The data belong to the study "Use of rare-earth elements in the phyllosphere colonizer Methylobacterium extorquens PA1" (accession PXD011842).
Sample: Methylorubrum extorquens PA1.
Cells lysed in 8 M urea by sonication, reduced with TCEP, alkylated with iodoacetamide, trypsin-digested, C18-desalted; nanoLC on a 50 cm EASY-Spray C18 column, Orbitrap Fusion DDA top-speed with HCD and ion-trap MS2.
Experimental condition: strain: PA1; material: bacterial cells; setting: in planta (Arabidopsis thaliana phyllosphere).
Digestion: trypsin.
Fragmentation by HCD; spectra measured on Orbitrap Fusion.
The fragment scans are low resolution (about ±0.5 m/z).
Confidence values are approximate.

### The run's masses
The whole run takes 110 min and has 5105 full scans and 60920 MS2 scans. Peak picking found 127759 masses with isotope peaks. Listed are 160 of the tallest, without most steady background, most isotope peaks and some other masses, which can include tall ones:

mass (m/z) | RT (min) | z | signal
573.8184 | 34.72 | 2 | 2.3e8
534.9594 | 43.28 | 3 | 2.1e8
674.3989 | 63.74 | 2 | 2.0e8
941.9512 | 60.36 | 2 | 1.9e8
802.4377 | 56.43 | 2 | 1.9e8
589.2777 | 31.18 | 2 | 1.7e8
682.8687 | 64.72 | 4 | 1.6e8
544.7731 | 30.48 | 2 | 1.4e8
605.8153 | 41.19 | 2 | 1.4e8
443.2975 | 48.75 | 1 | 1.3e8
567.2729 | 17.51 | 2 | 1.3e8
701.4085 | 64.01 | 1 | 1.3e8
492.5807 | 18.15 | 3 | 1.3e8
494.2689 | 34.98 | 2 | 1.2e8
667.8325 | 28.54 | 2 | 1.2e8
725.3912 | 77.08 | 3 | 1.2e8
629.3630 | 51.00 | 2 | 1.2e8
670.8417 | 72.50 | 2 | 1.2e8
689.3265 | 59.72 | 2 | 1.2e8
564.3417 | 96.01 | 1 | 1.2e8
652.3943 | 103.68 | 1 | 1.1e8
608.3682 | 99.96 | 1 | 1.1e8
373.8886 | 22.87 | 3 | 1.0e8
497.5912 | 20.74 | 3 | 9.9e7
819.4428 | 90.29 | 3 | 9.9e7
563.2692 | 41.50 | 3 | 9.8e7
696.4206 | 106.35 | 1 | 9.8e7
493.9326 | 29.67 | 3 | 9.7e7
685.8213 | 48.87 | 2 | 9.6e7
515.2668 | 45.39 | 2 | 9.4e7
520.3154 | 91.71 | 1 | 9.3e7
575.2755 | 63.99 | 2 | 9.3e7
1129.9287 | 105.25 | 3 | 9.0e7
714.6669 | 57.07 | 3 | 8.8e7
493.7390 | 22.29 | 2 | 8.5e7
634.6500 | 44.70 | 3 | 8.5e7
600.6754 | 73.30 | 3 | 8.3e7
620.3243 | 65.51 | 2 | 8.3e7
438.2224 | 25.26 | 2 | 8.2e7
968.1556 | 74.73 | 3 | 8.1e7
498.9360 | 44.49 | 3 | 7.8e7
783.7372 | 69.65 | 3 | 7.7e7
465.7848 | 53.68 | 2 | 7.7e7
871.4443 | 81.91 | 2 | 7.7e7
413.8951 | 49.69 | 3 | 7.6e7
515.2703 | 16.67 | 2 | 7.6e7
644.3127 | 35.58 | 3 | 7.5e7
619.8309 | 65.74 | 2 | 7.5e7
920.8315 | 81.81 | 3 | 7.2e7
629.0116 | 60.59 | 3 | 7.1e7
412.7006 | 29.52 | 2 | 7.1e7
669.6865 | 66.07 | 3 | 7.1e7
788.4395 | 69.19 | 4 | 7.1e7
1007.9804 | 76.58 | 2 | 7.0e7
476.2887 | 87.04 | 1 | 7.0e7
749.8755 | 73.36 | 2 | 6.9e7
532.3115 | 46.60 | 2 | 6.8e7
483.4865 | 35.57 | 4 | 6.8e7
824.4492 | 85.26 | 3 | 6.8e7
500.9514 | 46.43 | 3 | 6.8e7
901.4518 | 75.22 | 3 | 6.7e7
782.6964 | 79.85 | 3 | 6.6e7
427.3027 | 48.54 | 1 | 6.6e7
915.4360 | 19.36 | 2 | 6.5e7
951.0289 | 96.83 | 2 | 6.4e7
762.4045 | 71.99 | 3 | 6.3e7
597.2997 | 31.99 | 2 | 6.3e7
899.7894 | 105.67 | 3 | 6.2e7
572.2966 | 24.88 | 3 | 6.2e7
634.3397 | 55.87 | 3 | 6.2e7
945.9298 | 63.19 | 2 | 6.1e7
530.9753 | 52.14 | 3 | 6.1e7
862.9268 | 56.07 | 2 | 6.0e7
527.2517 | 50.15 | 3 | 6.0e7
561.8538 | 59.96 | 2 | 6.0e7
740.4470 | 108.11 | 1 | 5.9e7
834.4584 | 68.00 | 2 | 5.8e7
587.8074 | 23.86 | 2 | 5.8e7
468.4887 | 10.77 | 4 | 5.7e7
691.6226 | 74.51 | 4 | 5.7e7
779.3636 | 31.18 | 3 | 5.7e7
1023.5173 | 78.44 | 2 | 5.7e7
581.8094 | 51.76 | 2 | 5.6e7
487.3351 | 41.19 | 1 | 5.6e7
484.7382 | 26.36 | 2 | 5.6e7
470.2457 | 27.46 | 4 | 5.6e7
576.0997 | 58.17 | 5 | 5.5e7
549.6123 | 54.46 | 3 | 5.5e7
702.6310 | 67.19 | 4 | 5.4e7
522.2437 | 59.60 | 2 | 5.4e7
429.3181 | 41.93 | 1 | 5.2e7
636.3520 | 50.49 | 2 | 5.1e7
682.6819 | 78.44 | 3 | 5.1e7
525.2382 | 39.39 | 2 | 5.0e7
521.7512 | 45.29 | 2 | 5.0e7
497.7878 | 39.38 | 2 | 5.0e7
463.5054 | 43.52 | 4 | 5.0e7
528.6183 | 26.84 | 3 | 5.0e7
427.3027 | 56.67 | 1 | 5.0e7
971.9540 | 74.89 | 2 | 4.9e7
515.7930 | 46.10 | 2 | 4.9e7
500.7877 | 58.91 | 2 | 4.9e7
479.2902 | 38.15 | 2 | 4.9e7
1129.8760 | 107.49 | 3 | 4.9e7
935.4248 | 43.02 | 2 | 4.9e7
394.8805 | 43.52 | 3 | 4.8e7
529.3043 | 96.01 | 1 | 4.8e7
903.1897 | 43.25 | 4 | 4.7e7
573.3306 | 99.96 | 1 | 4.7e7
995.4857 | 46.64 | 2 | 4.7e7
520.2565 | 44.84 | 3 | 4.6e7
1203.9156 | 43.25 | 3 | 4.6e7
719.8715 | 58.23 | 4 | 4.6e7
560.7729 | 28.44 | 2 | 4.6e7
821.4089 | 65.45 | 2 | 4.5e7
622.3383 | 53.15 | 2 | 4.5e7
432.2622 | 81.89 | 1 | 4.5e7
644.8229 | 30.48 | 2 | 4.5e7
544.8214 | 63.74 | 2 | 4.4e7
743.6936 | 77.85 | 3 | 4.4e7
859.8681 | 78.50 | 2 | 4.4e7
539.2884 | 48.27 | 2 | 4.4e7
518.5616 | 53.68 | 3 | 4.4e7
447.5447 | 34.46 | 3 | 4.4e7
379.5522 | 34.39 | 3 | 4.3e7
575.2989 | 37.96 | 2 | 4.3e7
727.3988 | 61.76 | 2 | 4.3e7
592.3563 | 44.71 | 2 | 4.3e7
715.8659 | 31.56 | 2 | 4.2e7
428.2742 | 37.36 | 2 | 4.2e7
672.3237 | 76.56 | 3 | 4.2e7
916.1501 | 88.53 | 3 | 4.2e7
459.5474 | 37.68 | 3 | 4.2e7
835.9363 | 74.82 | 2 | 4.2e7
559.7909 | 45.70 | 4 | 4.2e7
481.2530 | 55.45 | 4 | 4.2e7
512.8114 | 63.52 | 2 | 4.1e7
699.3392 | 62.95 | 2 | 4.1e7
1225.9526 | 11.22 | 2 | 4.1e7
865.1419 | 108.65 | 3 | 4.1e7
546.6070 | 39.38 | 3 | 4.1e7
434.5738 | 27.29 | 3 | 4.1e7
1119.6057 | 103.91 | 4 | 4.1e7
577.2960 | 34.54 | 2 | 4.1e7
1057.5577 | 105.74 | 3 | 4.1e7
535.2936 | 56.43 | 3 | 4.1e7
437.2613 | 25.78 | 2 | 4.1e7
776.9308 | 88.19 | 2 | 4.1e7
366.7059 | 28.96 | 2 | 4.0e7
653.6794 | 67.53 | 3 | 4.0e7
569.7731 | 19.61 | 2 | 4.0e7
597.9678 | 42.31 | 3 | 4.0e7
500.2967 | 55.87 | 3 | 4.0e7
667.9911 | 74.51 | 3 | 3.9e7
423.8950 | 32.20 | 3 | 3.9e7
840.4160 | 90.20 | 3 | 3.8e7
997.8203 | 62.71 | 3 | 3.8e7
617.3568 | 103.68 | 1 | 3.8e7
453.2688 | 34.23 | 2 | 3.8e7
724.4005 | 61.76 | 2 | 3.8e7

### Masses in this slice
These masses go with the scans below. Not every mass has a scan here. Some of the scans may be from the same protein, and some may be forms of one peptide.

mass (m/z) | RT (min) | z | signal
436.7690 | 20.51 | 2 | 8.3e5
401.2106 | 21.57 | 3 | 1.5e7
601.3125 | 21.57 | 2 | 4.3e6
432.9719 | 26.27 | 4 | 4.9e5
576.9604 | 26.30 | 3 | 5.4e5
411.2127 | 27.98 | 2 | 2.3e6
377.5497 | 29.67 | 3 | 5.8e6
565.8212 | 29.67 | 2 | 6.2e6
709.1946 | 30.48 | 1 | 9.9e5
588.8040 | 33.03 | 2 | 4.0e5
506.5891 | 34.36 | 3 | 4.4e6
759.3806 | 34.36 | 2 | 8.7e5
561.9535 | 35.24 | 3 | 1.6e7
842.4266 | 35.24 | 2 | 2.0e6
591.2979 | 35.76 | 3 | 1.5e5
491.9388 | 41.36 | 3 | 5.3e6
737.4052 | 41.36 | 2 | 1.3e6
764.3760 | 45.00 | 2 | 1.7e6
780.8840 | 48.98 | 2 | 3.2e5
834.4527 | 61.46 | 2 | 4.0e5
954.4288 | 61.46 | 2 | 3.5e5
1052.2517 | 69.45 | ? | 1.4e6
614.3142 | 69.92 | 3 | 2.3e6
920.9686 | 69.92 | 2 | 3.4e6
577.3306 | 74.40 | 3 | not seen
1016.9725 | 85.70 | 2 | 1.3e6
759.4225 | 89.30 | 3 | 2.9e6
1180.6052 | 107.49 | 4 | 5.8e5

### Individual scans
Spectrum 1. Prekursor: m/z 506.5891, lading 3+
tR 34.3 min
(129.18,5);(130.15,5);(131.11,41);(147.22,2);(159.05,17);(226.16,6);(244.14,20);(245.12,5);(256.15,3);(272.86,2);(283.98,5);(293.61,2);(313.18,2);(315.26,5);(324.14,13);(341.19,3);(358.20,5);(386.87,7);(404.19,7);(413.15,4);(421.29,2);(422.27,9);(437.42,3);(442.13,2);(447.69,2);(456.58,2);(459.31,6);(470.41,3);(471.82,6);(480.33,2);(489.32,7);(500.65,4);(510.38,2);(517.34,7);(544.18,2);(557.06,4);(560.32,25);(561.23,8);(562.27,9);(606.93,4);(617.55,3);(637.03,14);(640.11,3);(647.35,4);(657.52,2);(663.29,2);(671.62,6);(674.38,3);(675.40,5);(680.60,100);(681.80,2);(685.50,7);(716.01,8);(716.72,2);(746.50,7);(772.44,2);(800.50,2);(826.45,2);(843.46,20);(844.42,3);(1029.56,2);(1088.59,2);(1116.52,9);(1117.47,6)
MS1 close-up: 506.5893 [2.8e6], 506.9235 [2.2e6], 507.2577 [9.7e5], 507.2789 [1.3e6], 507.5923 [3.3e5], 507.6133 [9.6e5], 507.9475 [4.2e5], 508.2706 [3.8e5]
Fragment ions: y1 147.22, y2 244.14, y3 358.20, y4 459.31, y5 560.32, y6 746.50, y7 843.46, y7^2 422.27, y9^2 557.06, y10^2 637.03, y11^2 680.60, y12^2 716.01, b5 562.27, b6 675.40, b7 772.44, b7^2 386.87, y1-17 130.15, y2-18 226.16, y3-17 341.19, y7-17 826.45, a2 131.11, y5 M+1 561.23, y7 M+1 844.42
Best hit: SASC[Carbamidomethyl]RIPWTTNPK
P(correct): 99%
Close rivals: none in contention
Source protein: Glutamine synthetase (glnA, A0A1S1P5A7, Methylorubrum extorquens)

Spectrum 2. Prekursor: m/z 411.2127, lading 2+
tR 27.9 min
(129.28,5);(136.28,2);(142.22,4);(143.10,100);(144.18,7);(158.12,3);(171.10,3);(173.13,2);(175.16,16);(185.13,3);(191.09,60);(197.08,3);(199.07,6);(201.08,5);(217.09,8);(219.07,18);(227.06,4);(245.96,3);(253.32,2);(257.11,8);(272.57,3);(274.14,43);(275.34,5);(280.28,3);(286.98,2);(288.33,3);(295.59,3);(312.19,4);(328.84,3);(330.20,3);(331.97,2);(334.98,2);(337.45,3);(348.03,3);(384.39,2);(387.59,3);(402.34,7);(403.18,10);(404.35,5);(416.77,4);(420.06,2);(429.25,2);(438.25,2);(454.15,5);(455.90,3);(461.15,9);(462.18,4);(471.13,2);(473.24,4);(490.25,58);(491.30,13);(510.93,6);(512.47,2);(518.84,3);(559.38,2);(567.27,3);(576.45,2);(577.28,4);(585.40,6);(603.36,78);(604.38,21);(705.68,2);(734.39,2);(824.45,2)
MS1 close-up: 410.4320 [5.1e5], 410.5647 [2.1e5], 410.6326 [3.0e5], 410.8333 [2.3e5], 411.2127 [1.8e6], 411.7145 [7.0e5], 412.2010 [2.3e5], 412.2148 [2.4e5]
Fragment ions: y1 175.16, y2 274.14, y3 403.18, y4 490.25, y5 603.36, y6 734.39, b2 219.07, y1-17 158.12, y2-17 257.11, y4-17 473.24, y5-18 585.40, b2-18 201.08, a2 191.09, y4 M+1 491.30, y5 M+1 604.38
Best hit: SMISEVR
P(correct): 99%
Close rivals: none in contention
Source protein: Sec translocon accessory complex subunit YajC (yajC, A0A1S1PBT6, Methylorubrum extorquens)

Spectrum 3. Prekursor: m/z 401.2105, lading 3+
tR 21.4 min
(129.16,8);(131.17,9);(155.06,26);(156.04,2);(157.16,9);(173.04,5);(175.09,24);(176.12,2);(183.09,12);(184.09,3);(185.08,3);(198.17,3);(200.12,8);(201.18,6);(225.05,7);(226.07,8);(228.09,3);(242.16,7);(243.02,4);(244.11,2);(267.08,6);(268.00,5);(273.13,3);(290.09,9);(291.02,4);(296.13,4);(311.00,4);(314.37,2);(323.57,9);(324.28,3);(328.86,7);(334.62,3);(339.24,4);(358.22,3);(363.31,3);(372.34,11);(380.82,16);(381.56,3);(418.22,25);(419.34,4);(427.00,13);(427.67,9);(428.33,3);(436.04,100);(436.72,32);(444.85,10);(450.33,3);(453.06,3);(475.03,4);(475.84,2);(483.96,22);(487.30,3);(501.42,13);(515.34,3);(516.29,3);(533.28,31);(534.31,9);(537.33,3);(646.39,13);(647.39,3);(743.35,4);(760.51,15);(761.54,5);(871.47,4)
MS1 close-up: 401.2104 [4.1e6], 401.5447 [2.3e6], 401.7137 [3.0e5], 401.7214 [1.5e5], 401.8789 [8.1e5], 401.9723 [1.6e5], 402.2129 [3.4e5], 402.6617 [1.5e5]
Fragment ions: y1 175.09, y2 290.09, y3 418.22, y4 533.28, y5 646.39, y5^2 323.57, y6 760.51, y6^2 380.82, y7^2 444.85, y8^2 501.42, y1-18 157.16, y2-17 273.13, y4-18 515.34, y7-17 871.47, b2-18 183.09, b3-18 296.13, y3 M+1 419.34, y4 M+1 534.31, y5 M+1 647.39, y6 M+1 761.54
Best hit: EALQNLDKDR
P(correct): 99%
Close rivals: none in contention
Source protein: Glutamine synthetase (glnA, A0A1S1P5A7, Methylorubrum extorquens)

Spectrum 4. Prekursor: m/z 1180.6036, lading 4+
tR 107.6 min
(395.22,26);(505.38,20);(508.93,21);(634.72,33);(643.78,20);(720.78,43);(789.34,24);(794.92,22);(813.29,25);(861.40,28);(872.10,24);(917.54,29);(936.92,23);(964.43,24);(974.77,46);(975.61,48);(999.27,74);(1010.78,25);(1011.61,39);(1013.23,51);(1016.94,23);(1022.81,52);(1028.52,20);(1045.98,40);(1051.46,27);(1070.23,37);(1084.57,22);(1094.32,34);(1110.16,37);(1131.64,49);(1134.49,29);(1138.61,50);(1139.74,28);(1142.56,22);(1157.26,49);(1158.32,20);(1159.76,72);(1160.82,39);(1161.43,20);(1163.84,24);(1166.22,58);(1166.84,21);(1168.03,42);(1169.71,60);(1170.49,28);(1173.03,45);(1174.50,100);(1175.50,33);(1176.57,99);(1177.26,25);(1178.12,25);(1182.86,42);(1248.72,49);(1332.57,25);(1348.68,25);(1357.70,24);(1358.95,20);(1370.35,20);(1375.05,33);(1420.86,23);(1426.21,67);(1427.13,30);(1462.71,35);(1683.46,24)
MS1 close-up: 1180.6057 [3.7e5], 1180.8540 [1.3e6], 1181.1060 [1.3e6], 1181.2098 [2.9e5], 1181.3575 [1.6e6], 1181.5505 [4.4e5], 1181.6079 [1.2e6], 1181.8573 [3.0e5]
Fragment ions: nothing assigned
Best hit: not identified

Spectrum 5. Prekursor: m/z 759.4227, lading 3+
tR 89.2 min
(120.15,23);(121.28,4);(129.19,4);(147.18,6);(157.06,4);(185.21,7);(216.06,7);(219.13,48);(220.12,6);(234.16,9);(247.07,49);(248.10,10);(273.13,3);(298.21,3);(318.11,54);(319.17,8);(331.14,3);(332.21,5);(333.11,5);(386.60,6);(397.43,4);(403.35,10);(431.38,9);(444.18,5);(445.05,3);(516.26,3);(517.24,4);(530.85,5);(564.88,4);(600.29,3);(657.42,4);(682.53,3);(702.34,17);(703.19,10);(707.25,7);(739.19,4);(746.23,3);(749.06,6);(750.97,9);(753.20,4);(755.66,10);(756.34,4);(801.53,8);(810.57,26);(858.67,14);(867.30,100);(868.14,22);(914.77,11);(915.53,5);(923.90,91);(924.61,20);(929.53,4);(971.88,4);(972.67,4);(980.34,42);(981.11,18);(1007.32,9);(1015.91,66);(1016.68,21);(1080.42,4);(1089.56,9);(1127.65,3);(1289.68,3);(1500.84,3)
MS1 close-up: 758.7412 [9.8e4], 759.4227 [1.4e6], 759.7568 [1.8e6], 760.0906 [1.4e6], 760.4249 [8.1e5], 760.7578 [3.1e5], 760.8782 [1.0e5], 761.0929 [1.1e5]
Fragment ions: y1 147.18, y2 234.16, y6 707.25, y11 1289.68, y12^2 702.34, y15^2 867.30, y16^2 923.90, y17^2 980.34, y18^2 1015.91, y19^2 1089.56, b2 247.07, b3 318.11, b4 431.38, b17^2 972.67, y1-18 129.19, y13-17 1500.84, y16-18^2 914.77, b11-18^2 600.29, a2 219.13, a4 403.35, immonium F 120.15
Best hit: VFALLNTDIMVRPVTLC[Carbamidomethyl]VSK
P(correct): 99%
Close rivals: none in contention
Source protein: Formaldehyde-activating enzyme (KEC54_17400, A0AAX3W9U8, Methylorubrum extorquens)

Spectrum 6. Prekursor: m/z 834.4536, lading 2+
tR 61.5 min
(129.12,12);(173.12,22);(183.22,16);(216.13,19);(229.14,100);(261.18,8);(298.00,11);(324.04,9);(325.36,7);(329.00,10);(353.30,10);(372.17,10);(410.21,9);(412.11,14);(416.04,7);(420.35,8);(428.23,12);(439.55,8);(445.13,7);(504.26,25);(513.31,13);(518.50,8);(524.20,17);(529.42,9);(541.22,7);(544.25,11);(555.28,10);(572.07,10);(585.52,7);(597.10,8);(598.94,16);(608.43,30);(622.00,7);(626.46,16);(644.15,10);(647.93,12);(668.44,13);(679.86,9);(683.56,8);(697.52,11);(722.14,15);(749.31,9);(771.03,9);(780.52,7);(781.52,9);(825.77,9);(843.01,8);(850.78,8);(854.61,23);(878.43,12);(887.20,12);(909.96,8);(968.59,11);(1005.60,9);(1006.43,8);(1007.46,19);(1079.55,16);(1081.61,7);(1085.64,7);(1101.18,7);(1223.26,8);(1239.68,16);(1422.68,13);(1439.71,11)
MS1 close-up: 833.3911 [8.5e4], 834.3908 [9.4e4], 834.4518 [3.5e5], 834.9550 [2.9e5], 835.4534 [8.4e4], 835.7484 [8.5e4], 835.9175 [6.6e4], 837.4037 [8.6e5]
Fragment ions: y2 229.14, y4 428.23, y6 644.15, y8 854.61, y9 968.59, b14 1439.71, y4-18 410.21, y6-18 626.46, y10-17 1079.55, b2-18 183.22, b6-17 555.28, b7-17 683.56, b10-17 1007.46, b14-17 1422.68, a2 173.12, a5 445.13, a6 544.25, prec-18^2 825.77
Best hit: SIGTNVQNPLSEKAPL
P(correct): 90%
Close rivals: none in contention
Source protein: PqqA peptide cyclase (pqqE, A9W3R0, Methylorubrum extorquens)

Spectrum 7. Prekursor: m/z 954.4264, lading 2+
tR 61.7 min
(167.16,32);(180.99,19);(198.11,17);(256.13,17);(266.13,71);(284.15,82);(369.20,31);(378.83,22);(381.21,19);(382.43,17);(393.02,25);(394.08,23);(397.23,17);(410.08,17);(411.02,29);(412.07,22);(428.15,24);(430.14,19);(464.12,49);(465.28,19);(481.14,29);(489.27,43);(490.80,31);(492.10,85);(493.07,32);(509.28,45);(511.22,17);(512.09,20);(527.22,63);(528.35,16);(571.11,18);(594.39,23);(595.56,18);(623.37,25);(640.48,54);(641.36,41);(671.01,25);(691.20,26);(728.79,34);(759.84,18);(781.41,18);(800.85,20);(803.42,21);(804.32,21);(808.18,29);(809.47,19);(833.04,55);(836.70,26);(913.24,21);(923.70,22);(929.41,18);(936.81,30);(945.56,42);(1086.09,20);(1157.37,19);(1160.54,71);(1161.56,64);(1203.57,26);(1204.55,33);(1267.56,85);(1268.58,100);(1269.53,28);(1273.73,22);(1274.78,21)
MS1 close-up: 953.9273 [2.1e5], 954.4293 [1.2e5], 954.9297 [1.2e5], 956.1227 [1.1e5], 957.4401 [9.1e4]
Fragment ions: nothing assigned
Best hit: unknown

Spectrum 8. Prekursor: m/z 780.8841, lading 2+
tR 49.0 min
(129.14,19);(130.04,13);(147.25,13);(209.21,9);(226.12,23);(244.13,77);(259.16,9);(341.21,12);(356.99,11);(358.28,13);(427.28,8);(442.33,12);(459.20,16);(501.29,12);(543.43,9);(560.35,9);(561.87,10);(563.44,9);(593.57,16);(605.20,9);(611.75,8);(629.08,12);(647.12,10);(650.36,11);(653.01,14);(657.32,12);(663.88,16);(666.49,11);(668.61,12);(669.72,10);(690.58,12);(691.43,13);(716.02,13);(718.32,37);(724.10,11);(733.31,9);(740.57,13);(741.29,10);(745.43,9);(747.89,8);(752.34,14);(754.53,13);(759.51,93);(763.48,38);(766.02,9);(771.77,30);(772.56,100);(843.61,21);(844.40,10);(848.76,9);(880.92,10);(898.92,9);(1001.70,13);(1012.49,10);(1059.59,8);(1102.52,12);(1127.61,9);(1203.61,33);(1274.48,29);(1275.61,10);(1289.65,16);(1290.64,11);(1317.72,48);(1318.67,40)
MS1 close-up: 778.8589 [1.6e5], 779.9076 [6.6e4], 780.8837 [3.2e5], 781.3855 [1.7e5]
Relative to scan 1, the neutral mass is about 43.01 Da heavier. The peaks in common include that scan's y1, y2, y3, y4, y5, y7 and y12^2. Moved by the same mass: that scan's b5 to 605.20, b6 to 718.32.
Fragment ions: y1 147.25, y2 244.13, y3 358.28, y4 459.20, y5 560.35, y7 843.61, y12^2 716.02, b5 605.20, b6 718.32, b8 1001.70, b9 1102.52, b10 1203.61, b11 1317.72, y1-18 129.14, y2-18 226.12, y3-17 341.21, y4-17 442.33, prec-18^2 771.77, b11 M+1 1318.67
Best hit: [Carbamyl]-SASC[Carbamidomethyl]RIPWTTNPK
P(correct): 85%
Close rivals: something else 15%
Source protein: Glutamine synthetase (glnA, A0A1S1P5A7, Methylorubrum extorquens)

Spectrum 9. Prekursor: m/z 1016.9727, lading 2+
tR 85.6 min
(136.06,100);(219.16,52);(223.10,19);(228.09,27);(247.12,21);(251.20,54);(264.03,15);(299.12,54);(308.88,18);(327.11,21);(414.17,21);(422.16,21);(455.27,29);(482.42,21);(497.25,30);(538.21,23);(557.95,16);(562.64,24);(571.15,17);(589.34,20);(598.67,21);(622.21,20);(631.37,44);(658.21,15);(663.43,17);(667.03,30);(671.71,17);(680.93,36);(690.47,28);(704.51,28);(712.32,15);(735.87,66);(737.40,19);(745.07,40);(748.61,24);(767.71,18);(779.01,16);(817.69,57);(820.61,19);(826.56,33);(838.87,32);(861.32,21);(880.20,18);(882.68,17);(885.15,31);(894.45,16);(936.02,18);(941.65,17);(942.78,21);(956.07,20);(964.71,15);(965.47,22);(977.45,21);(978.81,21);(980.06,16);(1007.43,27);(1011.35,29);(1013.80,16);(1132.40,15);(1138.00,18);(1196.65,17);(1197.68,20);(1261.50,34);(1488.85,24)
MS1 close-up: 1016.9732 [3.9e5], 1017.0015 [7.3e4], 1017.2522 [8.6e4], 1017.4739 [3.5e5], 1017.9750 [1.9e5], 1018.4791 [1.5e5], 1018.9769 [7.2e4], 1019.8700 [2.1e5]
Fragment ions: y2 219.16, b9^2 557.95, b10 1261.50, b10^2 631.37, b11^2 680.93, b12 1488.85, b12^2 745.07, b13^2 826.56, b3-18 422.16
Best hit: YEM[Oxidation]TPHPIEFVQYYSL
P(correct): 90%
Close rivals: none in contention
Source protein: Glutamine synthetase (glnA, A0A1S1P5A7, Methylorubrum extorquens)

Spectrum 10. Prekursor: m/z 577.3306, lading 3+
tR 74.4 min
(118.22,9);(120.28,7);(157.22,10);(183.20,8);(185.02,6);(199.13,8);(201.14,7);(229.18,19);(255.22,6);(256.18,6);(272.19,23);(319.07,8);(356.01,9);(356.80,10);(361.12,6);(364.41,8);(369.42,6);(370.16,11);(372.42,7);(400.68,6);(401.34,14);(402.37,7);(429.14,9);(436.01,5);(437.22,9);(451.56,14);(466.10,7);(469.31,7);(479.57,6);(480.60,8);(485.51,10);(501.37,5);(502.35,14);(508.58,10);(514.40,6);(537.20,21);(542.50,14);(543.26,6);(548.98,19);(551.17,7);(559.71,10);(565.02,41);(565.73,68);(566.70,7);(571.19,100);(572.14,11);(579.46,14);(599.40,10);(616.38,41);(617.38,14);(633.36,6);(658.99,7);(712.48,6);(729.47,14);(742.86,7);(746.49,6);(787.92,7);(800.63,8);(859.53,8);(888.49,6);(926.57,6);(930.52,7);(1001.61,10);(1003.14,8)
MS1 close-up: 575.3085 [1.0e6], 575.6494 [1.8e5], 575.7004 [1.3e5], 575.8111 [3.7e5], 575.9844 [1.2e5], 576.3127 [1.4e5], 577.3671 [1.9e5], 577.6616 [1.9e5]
Fragment ions: y2 272.19, y3 401.34, y3^2 201.14, y4 502.35, y5 616.38, y6 729.47, b3 437.22, b5 633.36, b6 746.49, b7 859.53, b8 930.52, b9 1001.61, b9^2 501.37, y1-18 157.22, y2-17 255.22, y6-17 712.48, b10-18^2 548.98, prec-18^3 571.19, y5 M+1 617.38
Best hit: LWHPVLLAALNTEPR
P(correct): 99%
Close rivals: none in contention
Source protein: Hydroxysqualene dehydroxylase HpnE (hpnE, A0AAX3WMP7, Methylorubrum extorquens)

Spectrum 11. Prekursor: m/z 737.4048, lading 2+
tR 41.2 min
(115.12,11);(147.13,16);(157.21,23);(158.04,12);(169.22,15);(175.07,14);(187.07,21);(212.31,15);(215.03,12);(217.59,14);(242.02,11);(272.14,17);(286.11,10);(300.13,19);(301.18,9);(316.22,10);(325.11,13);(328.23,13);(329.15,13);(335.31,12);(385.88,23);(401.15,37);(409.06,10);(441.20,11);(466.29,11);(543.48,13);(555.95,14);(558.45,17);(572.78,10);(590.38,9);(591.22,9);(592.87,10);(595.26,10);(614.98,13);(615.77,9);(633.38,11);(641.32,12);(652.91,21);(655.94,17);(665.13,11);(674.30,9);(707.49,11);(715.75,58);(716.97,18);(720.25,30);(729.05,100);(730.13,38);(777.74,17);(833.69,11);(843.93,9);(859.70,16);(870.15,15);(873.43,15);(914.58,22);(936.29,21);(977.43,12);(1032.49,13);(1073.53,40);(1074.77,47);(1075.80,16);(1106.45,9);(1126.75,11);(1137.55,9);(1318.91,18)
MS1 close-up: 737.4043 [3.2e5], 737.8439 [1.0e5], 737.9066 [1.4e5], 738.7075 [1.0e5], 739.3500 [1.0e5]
Fragment ions: y1 175.07, y6 558.45, y9 859.70, y11 1073.53, b2 286.11, b3 401.15, y1-18 157.21
Best hit: REDTIVTTGGLVGR
P(correct): 90%
Close rivals: none in contention
Source protein: Sec translocon accessory complex subunit YajC (yajC, A0A1S1PBT6, Methylorubrum extorquens)

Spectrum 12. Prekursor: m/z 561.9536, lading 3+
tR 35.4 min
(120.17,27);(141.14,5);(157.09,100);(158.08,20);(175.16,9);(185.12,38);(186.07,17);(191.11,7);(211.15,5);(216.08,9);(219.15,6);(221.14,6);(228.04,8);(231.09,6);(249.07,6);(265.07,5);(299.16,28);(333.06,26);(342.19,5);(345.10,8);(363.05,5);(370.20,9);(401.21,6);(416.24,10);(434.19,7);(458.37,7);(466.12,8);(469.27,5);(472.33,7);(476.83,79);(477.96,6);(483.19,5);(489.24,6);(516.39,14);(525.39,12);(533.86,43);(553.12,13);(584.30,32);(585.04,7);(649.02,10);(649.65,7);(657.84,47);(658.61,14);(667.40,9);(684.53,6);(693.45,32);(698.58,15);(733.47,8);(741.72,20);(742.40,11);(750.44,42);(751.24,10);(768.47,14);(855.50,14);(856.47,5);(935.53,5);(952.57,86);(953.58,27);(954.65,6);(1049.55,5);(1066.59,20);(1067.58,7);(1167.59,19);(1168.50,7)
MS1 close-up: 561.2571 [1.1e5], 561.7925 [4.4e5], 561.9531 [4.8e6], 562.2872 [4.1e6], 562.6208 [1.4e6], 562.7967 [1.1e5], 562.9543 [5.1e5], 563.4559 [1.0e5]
Fragment ions: y1 175.16, y5 667.40, y6 768.47, y7 855.50, y8 952.57, y8^2 476.83, y9 1066.59, y9^2 533.86, y10 1167.59, y10^2 584.30, y11^2 657.84, y12^2 693.45, y13^2 750.44, b2 185.12, b3 299.16, b4 370.20, y8-17 935.53, y9-17 1049.55, y11-18^2 649.02, y12-18^2 684.53, a2 or y1-18 157.09, immonium F 120.17, y7 M+1 856.47, y8 M+1 953.58, y9 M+1 1067.58, y10 M+1 1168.50
Best hit: ALNAFTNPSTNSYKR
P(correct): 99%
Close rivals: none in contention
Source protein: Glutamine synthetase (glnA, A0A1S1P5A7, Methylorubrum extorquens)

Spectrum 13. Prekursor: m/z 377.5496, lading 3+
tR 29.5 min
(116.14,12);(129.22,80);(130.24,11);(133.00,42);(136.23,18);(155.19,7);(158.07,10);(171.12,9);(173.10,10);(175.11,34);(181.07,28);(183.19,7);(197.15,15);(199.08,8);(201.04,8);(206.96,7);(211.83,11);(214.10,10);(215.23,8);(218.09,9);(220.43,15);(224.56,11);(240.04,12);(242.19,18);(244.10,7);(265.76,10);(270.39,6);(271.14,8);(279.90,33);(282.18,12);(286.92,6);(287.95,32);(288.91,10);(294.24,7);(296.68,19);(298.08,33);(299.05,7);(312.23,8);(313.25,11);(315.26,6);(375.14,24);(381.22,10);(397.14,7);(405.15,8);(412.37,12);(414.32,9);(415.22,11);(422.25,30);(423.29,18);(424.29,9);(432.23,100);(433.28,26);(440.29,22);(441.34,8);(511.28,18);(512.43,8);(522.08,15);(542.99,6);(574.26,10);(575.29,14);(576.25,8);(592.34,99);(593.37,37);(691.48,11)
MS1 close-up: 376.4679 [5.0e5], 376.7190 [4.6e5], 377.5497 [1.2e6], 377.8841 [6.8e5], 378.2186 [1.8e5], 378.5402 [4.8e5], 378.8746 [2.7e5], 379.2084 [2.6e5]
Fragment ions: y1 175.11, y3 375.14, y4 432.23, y5 592.34, y5^2 296.68, y6 691.48, b2 242.19, b4 440.29, b5^2 270.39, y1-17 158.07, y2-17 271.14, y4-17 415.22, y5-17 575.29, a2 214.10, b8^2 or b4-18 422.25, y4 M+1 433.28, b4 M+1 441.34, y5 M+1 593.37
Best hit: KIPTVC[Carbamidomethyl]GSLR
P(correct): 99%
Close rivals: none in contention
Source protein: Glutamine synthetase (glnA, A0A1S1P5A7, Methylorubrum extorquens)

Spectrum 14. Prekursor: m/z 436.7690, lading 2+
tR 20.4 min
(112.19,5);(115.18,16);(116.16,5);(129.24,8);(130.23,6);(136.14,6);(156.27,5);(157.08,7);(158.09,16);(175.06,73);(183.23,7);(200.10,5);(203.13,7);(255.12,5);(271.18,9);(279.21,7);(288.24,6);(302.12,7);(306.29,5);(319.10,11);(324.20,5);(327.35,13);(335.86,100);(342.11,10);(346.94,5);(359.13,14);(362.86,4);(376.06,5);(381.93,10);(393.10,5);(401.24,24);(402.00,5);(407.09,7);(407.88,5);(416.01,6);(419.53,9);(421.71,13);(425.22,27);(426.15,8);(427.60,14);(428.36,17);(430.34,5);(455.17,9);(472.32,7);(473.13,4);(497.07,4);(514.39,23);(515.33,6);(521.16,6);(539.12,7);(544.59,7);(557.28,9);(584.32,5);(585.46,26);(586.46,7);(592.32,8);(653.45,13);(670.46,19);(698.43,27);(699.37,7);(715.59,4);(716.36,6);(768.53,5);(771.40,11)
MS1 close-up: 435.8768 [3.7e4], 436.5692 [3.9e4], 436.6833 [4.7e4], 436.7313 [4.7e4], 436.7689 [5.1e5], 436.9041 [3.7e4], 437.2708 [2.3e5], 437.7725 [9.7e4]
Fragment ions: y2 288.24, y3 401.24, y4 514.39, y5 670.46, y5^2 335.86, b2 203.13, b3 359.13, b4 472.32, b5 585.46, b6 698.43, y1-18 157.08, y1-17 158.09, y2-17 271.18, y5-17 653.45, y6-17 768.53, b3-17 342.11, b4-17 455.17, a2 or y1 175.06, prec-18^2 427.60, y4 M+1 515.33, b5 M+1 586.46, b6 M+1 699.37
Best hit: SDRIILR
P(correct): 95%
Close rivals: none in contention
Source protein: Formaldehyde-activating enzyme (KEC54_17400, A0AAX3W9U8, Methylorubrum extorquens)

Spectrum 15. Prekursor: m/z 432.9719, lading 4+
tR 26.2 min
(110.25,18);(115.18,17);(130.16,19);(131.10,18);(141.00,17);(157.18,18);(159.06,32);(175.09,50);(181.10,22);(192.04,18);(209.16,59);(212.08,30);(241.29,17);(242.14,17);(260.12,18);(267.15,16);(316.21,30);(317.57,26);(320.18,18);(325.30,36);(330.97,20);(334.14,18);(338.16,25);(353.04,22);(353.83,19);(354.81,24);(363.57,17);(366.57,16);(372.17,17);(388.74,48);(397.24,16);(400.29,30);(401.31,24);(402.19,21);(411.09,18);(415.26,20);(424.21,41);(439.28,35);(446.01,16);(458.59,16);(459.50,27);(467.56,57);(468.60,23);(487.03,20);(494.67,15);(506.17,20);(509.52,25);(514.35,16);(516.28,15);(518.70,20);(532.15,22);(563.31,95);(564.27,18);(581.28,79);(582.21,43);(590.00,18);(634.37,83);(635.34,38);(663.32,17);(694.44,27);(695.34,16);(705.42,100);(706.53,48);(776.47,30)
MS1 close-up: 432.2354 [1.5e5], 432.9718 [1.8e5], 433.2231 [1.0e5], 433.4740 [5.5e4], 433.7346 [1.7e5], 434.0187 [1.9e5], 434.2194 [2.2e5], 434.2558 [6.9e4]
Fragment ions: y3 400.29, y4 563.31, y5 634.37, y6 705.42, y7 776.47, y7^2 388.74, y8^2 439.28, y9^2 467.56, b2 209.16, b3 338.16, b5 581.28, b6 694.44, b3-18 320.18, a2 181.10, y5 M+1 635.34, b6 M+1 695.34, y6 M+1 706.53
Best hit: AHEENLTGTAAAYRPK
P(correct): 99%
Close rivals: none in contention
Source protein: NADH:ubiquinone oxidoreductase 17.2 kD subunit (TK0001_5069, A0A2N9AWF8, Methylorubrum extorquens)

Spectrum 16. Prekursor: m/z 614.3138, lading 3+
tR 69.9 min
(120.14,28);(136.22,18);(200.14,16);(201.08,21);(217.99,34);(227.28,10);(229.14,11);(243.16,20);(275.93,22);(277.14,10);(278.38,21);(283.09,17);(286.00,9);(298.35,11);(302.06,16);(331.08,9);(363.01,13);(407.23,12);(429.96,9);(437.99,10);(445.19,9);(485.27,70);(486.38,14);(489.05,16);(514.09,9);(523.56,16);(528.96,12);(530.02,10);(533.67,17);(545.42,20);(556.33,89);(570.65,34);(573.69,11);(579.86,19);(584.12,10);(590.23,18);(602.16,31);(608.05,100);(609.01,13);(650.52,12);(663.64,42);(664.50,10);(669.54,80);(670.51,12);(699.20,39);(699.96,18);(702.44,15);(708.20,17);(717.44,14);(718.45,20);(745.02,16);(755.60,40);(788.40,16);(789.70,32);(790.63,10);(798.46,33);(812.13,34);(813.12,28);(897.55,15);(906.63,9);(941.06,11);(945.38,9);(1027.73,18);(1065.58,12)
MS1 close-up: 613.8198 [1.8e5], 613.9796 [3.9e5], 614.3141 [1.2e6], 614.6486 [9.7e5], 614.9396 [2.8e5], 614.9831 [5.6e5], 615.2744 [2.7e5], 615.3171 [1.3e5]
Fragment ions: y4 485.27, y4^2 243.16, y5 556.33, y6 669.54, y7 798.46, y8 897.55, y9^2 514.09, y10^2 570.65, b3 286.00, b7 702.44, b14-18^2 718.45, y4 M+1 486.38, y6 M+1 670.51
Best hit: VADDATEIEVEIAPNVR
P(correct): 99%
Close rivals: none in contention
Source protein: Sec translocon accessory complex subunit YajC (yajC, A0A1S1PBT6, Methylorubrum extorquens)

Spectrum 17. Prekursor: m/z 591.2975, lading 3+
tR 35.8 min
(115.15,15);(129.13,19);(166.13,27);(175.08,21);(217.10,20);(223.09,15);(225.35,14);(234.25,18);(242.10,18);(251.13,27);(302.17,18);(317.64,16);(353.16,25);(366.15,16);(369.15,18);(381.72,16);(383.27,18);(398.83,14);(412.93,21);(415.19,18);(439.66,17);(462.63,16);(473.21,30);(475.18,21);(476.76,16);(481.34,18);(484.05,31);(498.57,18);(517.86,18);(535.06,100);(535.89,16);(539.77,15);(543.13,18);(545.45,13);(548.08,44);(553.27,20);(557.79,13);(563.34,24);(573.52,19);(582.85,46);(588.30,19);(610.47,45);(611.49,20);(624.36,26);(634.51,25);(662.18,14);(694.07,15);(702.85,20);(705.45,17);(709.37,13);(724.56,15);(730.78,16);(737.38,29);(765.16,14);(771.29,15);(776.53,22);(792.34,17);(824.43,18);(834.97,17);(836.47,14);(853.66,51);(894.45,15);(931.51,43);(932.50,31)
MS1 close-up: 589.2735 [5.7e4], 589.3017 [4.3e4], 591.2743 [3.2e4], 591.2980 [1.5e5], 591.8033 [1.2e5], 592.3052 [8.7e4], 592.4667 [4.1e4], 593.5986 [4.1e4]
Against scan 15, this peptide measures about 43.01 Da heavier. The peaks in common include scan 15's y4, y5, y6 and y7. Shifted by that mass: that scan's b5 to 624.36, b6 to 737.38.
Fragment ions: y4 563.34, y5 634.51, y6 705.45, y7 776.53, b1 115.15, b5 624.36, b6 737.38, b14^2 765.16, y1-18 129.13, y3-17 383.27, a6 709.37
Best hit: [Carbamyl]-AHEENLTGTAAAYRPK
P(correct): 70%
Close rivals: something else 30%
Source protein: NADH:ubiquinone oxidoreductase 17.2 kD subunit (TK0001_5069, A0A2N9AWF8, Methylorubrum extorquens), if the peptide is right

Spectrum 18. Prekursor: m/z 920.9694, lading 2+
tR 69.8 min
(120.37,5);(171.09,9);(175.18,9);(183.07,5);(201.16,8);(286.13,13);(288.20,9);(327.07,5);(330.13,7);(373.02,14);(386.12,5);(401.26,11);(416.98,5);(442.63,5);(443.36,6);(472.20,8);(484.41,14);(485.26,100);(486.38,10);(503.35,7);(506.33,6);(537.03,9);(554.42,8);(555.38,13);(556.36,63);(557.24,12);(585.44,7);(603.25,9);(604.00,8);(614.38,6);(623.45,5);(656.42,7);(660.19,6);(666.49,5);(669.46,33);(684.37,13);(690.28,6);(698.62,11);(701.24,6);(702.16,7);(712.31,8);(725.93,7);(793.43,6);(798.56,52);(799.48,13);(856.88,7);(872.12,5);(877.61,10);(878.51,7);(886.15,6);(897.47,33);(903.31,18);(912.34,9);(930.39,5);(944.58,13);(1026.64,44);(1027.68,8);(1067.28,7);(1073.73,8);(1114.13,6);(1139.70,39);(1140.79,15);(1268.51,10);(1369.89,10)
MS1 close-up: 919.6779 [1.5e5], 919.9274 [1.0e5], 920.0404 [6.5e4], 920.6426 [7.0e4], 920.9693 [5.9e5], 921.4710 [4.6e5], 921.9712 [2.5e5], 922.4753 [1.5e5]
The same neutral mass as scan 16, at another charge and at about the same time. Recurring here: that scan's b3, b7, y4, y5, y6, y7 and y8.
Fragment ions: y1 175.18, y4 485.26, y5 556.36, y6 669.46, y7 798.56, y8 897.47, y9 1026.64, y10 1139.70, y11 1268.51, y12 1369.89, b2 171.09, b3 286.13, b4 401.26, b5 472.20, b7 702.16, b9 944.58, b6-18 555.38, b7-18 684.37, prec-18^2 912.34, y4 M+1 486.38, y5 M+1 557.24, y7 M+1 799.48, y9 M+1 1027.68, y10 M+1 1140.79
Best hit: VADDATEIEVEIAPNVR
P(correct): 99%
Close rivals: none in contention
Source protein: Sec translocon accessory complex subunit YajC (yajC, A0A1S1PBT6, Methylorubrum extorquens)

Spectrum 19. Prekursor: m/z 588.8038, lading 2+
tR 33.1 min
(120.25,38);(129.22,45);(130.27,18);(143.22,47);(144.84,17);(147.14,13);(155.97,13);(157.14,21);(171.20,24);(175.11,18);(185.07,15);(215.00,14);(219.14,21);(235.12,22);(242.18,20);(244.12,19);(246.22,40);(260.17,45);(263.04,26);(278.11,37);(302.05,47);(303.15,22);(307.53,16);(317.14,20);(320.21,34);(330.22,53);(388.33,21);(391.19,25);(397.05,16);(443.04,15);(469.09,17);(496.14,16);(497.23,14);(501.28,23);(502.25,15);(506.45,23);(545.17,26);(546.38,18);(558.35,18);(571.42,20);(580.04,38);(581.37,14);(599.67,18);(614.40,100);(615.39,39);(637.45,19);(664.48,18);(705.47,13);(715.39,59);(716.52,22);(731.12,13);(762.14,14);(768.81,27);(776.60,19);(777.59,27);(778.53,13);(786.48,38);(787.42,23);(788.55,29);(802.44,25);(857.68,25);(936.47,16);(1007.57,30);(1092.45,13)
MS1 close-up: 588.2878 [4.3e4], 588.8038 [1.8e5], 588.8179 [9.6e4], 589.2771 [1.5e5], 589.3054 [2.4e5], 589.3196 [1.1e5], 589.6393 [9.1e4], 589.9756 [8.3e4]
Fragment ions: y1 175.11, y2 246.22, y3 317.14, y6 614.40, y7 715.39, y8 786.48, b3 320.21, b4 391.19, y1-18 157.14, prec-18^2 580.04, immonium F 120.25, y6 M+1 615.39, y7 M+1 716.52, y8 M+1 787.42
Best hit: ATFAATPAEAAR
P(correct): 99%
Close rivals: none in contention
Source protein: Hydroxysqualene dehydroxylase HpnE (hpnE, A0AAX3WMP7, Methylorubrum extorquens)

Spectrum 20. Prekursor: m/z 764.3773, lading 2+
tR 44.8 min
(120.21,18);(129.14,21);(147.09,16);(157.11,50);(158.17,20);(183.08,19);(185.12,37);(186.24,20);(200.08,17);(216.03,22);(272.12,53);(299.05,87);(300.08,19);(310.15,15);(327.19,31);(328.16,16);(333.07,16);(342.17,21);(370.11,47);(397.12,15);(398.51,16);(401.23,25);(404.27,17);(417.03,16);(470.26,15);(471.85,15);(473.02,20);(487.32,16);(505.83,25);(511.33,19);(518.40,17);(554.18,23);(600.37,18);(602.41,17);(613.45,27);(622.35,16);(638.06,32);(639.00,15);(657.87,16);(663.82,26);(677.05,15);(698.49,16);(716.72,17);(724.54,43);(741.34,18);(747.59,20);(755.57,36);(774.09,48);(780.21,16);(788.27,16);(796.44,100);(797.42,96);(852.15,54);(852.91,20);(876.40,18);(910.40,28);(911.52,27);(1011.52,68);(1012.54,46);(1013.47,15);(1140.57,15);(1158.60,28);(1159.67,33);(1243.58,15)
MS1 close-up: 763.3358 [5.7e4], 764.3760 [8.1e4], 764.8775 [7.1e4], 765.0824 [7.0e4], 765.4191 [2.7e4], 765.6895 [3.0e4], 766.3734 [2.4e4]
Relative to scan 12, this peptide measures about 156.10 Da lighter. Recurring here: scan 12's b2, b3 and b4. Shifted by that mass: scan 12's y5 to 511.33 (y4 here), y8 to 796.44 (y7 here), y9 to 910.40 (y8 here), y10 to 1011.52 (y9 here).
Fragment ions: y1 147.09, y2 310.15, y3 397.12, y4 511.33, y7 796.44, y8 910.40, y9 1011.52, y10 1158.60, b2 185.12, b3 299.05, b4 370.11, y1-18 129.14, y10-18 1140.57, b6-18 600.37, a2 157.11, a4 342.17, prec-18^2 755.57, immonium F 120.21, y9 M+1 1012.54
Best hit: ALNAFTNPSTNSYK
P(correct): 99%
Close rivals: none in contention
Source protein: Glutamine synthetase (glnA, A0A1S1P5A7, Methylorubrum extorquens)

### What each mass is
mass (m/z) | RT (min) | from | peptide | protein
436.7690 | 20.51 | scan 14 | SDRIILR | Formaldehyde-activating enzyme (A0AAX3W9U8)
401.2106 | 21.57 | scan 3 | EALQNLDKDR | glnA
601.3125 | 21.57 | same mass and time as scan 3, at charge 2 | EALQNLDKDR | glnA
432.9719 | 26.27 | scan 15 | AHEENLTGTAAAYRPK | NADH:ubiquinone oxidoreductase 17.2 kD subunit (A0A2N9AWF8)
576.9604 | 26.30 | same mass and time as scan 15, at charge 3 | AHEENLTGTAAAYRPK | NADH:ubiquinone oxidoreductase 17.2 kD subunit (A0A2N9AWF8)
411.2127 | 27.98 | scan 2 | SMISEVR | yajC
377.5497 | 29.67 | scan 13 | KIPTVC[Carbamidomethyl]GSLR | glnA
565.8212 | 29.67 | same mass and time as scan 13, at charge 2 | KIPTVC[Carbamidomethyl]GSLR | glnA
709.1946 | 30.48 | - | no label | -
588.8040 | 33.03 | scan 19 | ATFAATPAEAAR | hpnE
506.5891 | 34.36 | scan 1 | SASC[Carbamidomethyl]RIPWTTNPK | glnA
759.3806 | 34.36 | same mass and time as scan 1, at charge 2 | SASC[Carbamidomethyl]RIPWTTNPK | glnA
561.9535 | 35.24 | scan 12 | ALNAFTNPSTNSYKR | glnA
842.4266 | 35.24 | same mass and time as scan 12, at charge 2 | ALNAFTNPSTNSYKR | glnA
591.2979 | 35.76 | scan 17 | [Carbamyl]-AHEENLTGTAAAYRPK (uncertain) | NADH:ubiquinone oxidoreductase 17.2 kD subunit (A0A2N9AWF8), if the peptide is right
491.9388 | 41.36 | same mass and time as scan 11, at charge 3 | REDTIVTTGGLVGR | yajC
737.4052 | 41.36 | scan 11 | REDTIVTTGGLVGR | yajC
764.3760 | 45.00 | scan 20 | ALNAFTNPSTNSYK | glnA
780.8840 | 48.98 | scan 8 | [Carbamyl]-SASC[Carbamidomethyl]RIPWTTNPK | glnA
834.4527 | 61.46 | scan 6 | SIGTNVQNPLSEKAPL | pqqE
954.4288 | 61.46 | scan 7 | no label | -
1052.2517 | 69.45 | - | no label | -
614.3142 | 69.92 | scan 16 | VADDATEIEVEIAPNVR | yajC
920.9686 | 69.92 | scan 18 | VADDATEIEVEIAPNVR | yajC
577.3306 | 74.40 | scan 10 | LWHPVLLAALNTEPR | hpnE
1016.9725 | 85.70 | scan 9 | YEM[Oxidation]TPHPIEFVQYYSL | glnA
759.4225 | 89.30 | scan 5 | VFALLNTDIMVRPVTLC[Carbamidomethyl]VSK | Formaldehyde-activating enzyme (A0AAX3W9U8)
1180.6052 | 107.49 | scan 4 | no label | -

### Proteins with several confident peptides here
- Scans 1, 3, 8, 9, 12, 13 and 20: 6 peptides of Glutamine synthetase (glnA, A0A1S1P5A7, Methylorubrum extorquens). These scans cover residues 308-322, 341-353, 407-426 and 454-469 of its 469 residues.
- Scans 2, 11, 16 and 18: 3 peptides of Sec translocon accessory complex subunit YajC (yajC, A0A1S1PBT6, Methylorubrum extorquens). These scans cover residues 56-69, 73-89 and 95-101 of its 110 residues.
- Scans 5 and 14: 2 peptides of Formaldehyde-activating enzyme (KEC54_17400, A0AAX3W9U8, Methylorubrum extorquens). These scans cover residues 2-8 and 54-73 of its 182 residues.
- Scans 10 and 19: 2 peptides of Hydroxysqualene dehydroxylase HpnE (hpnE, A0AAX3WMP7, Methylorubrum extorquens). These scans cover residues 163-177 and 367-378 of its 433 residues.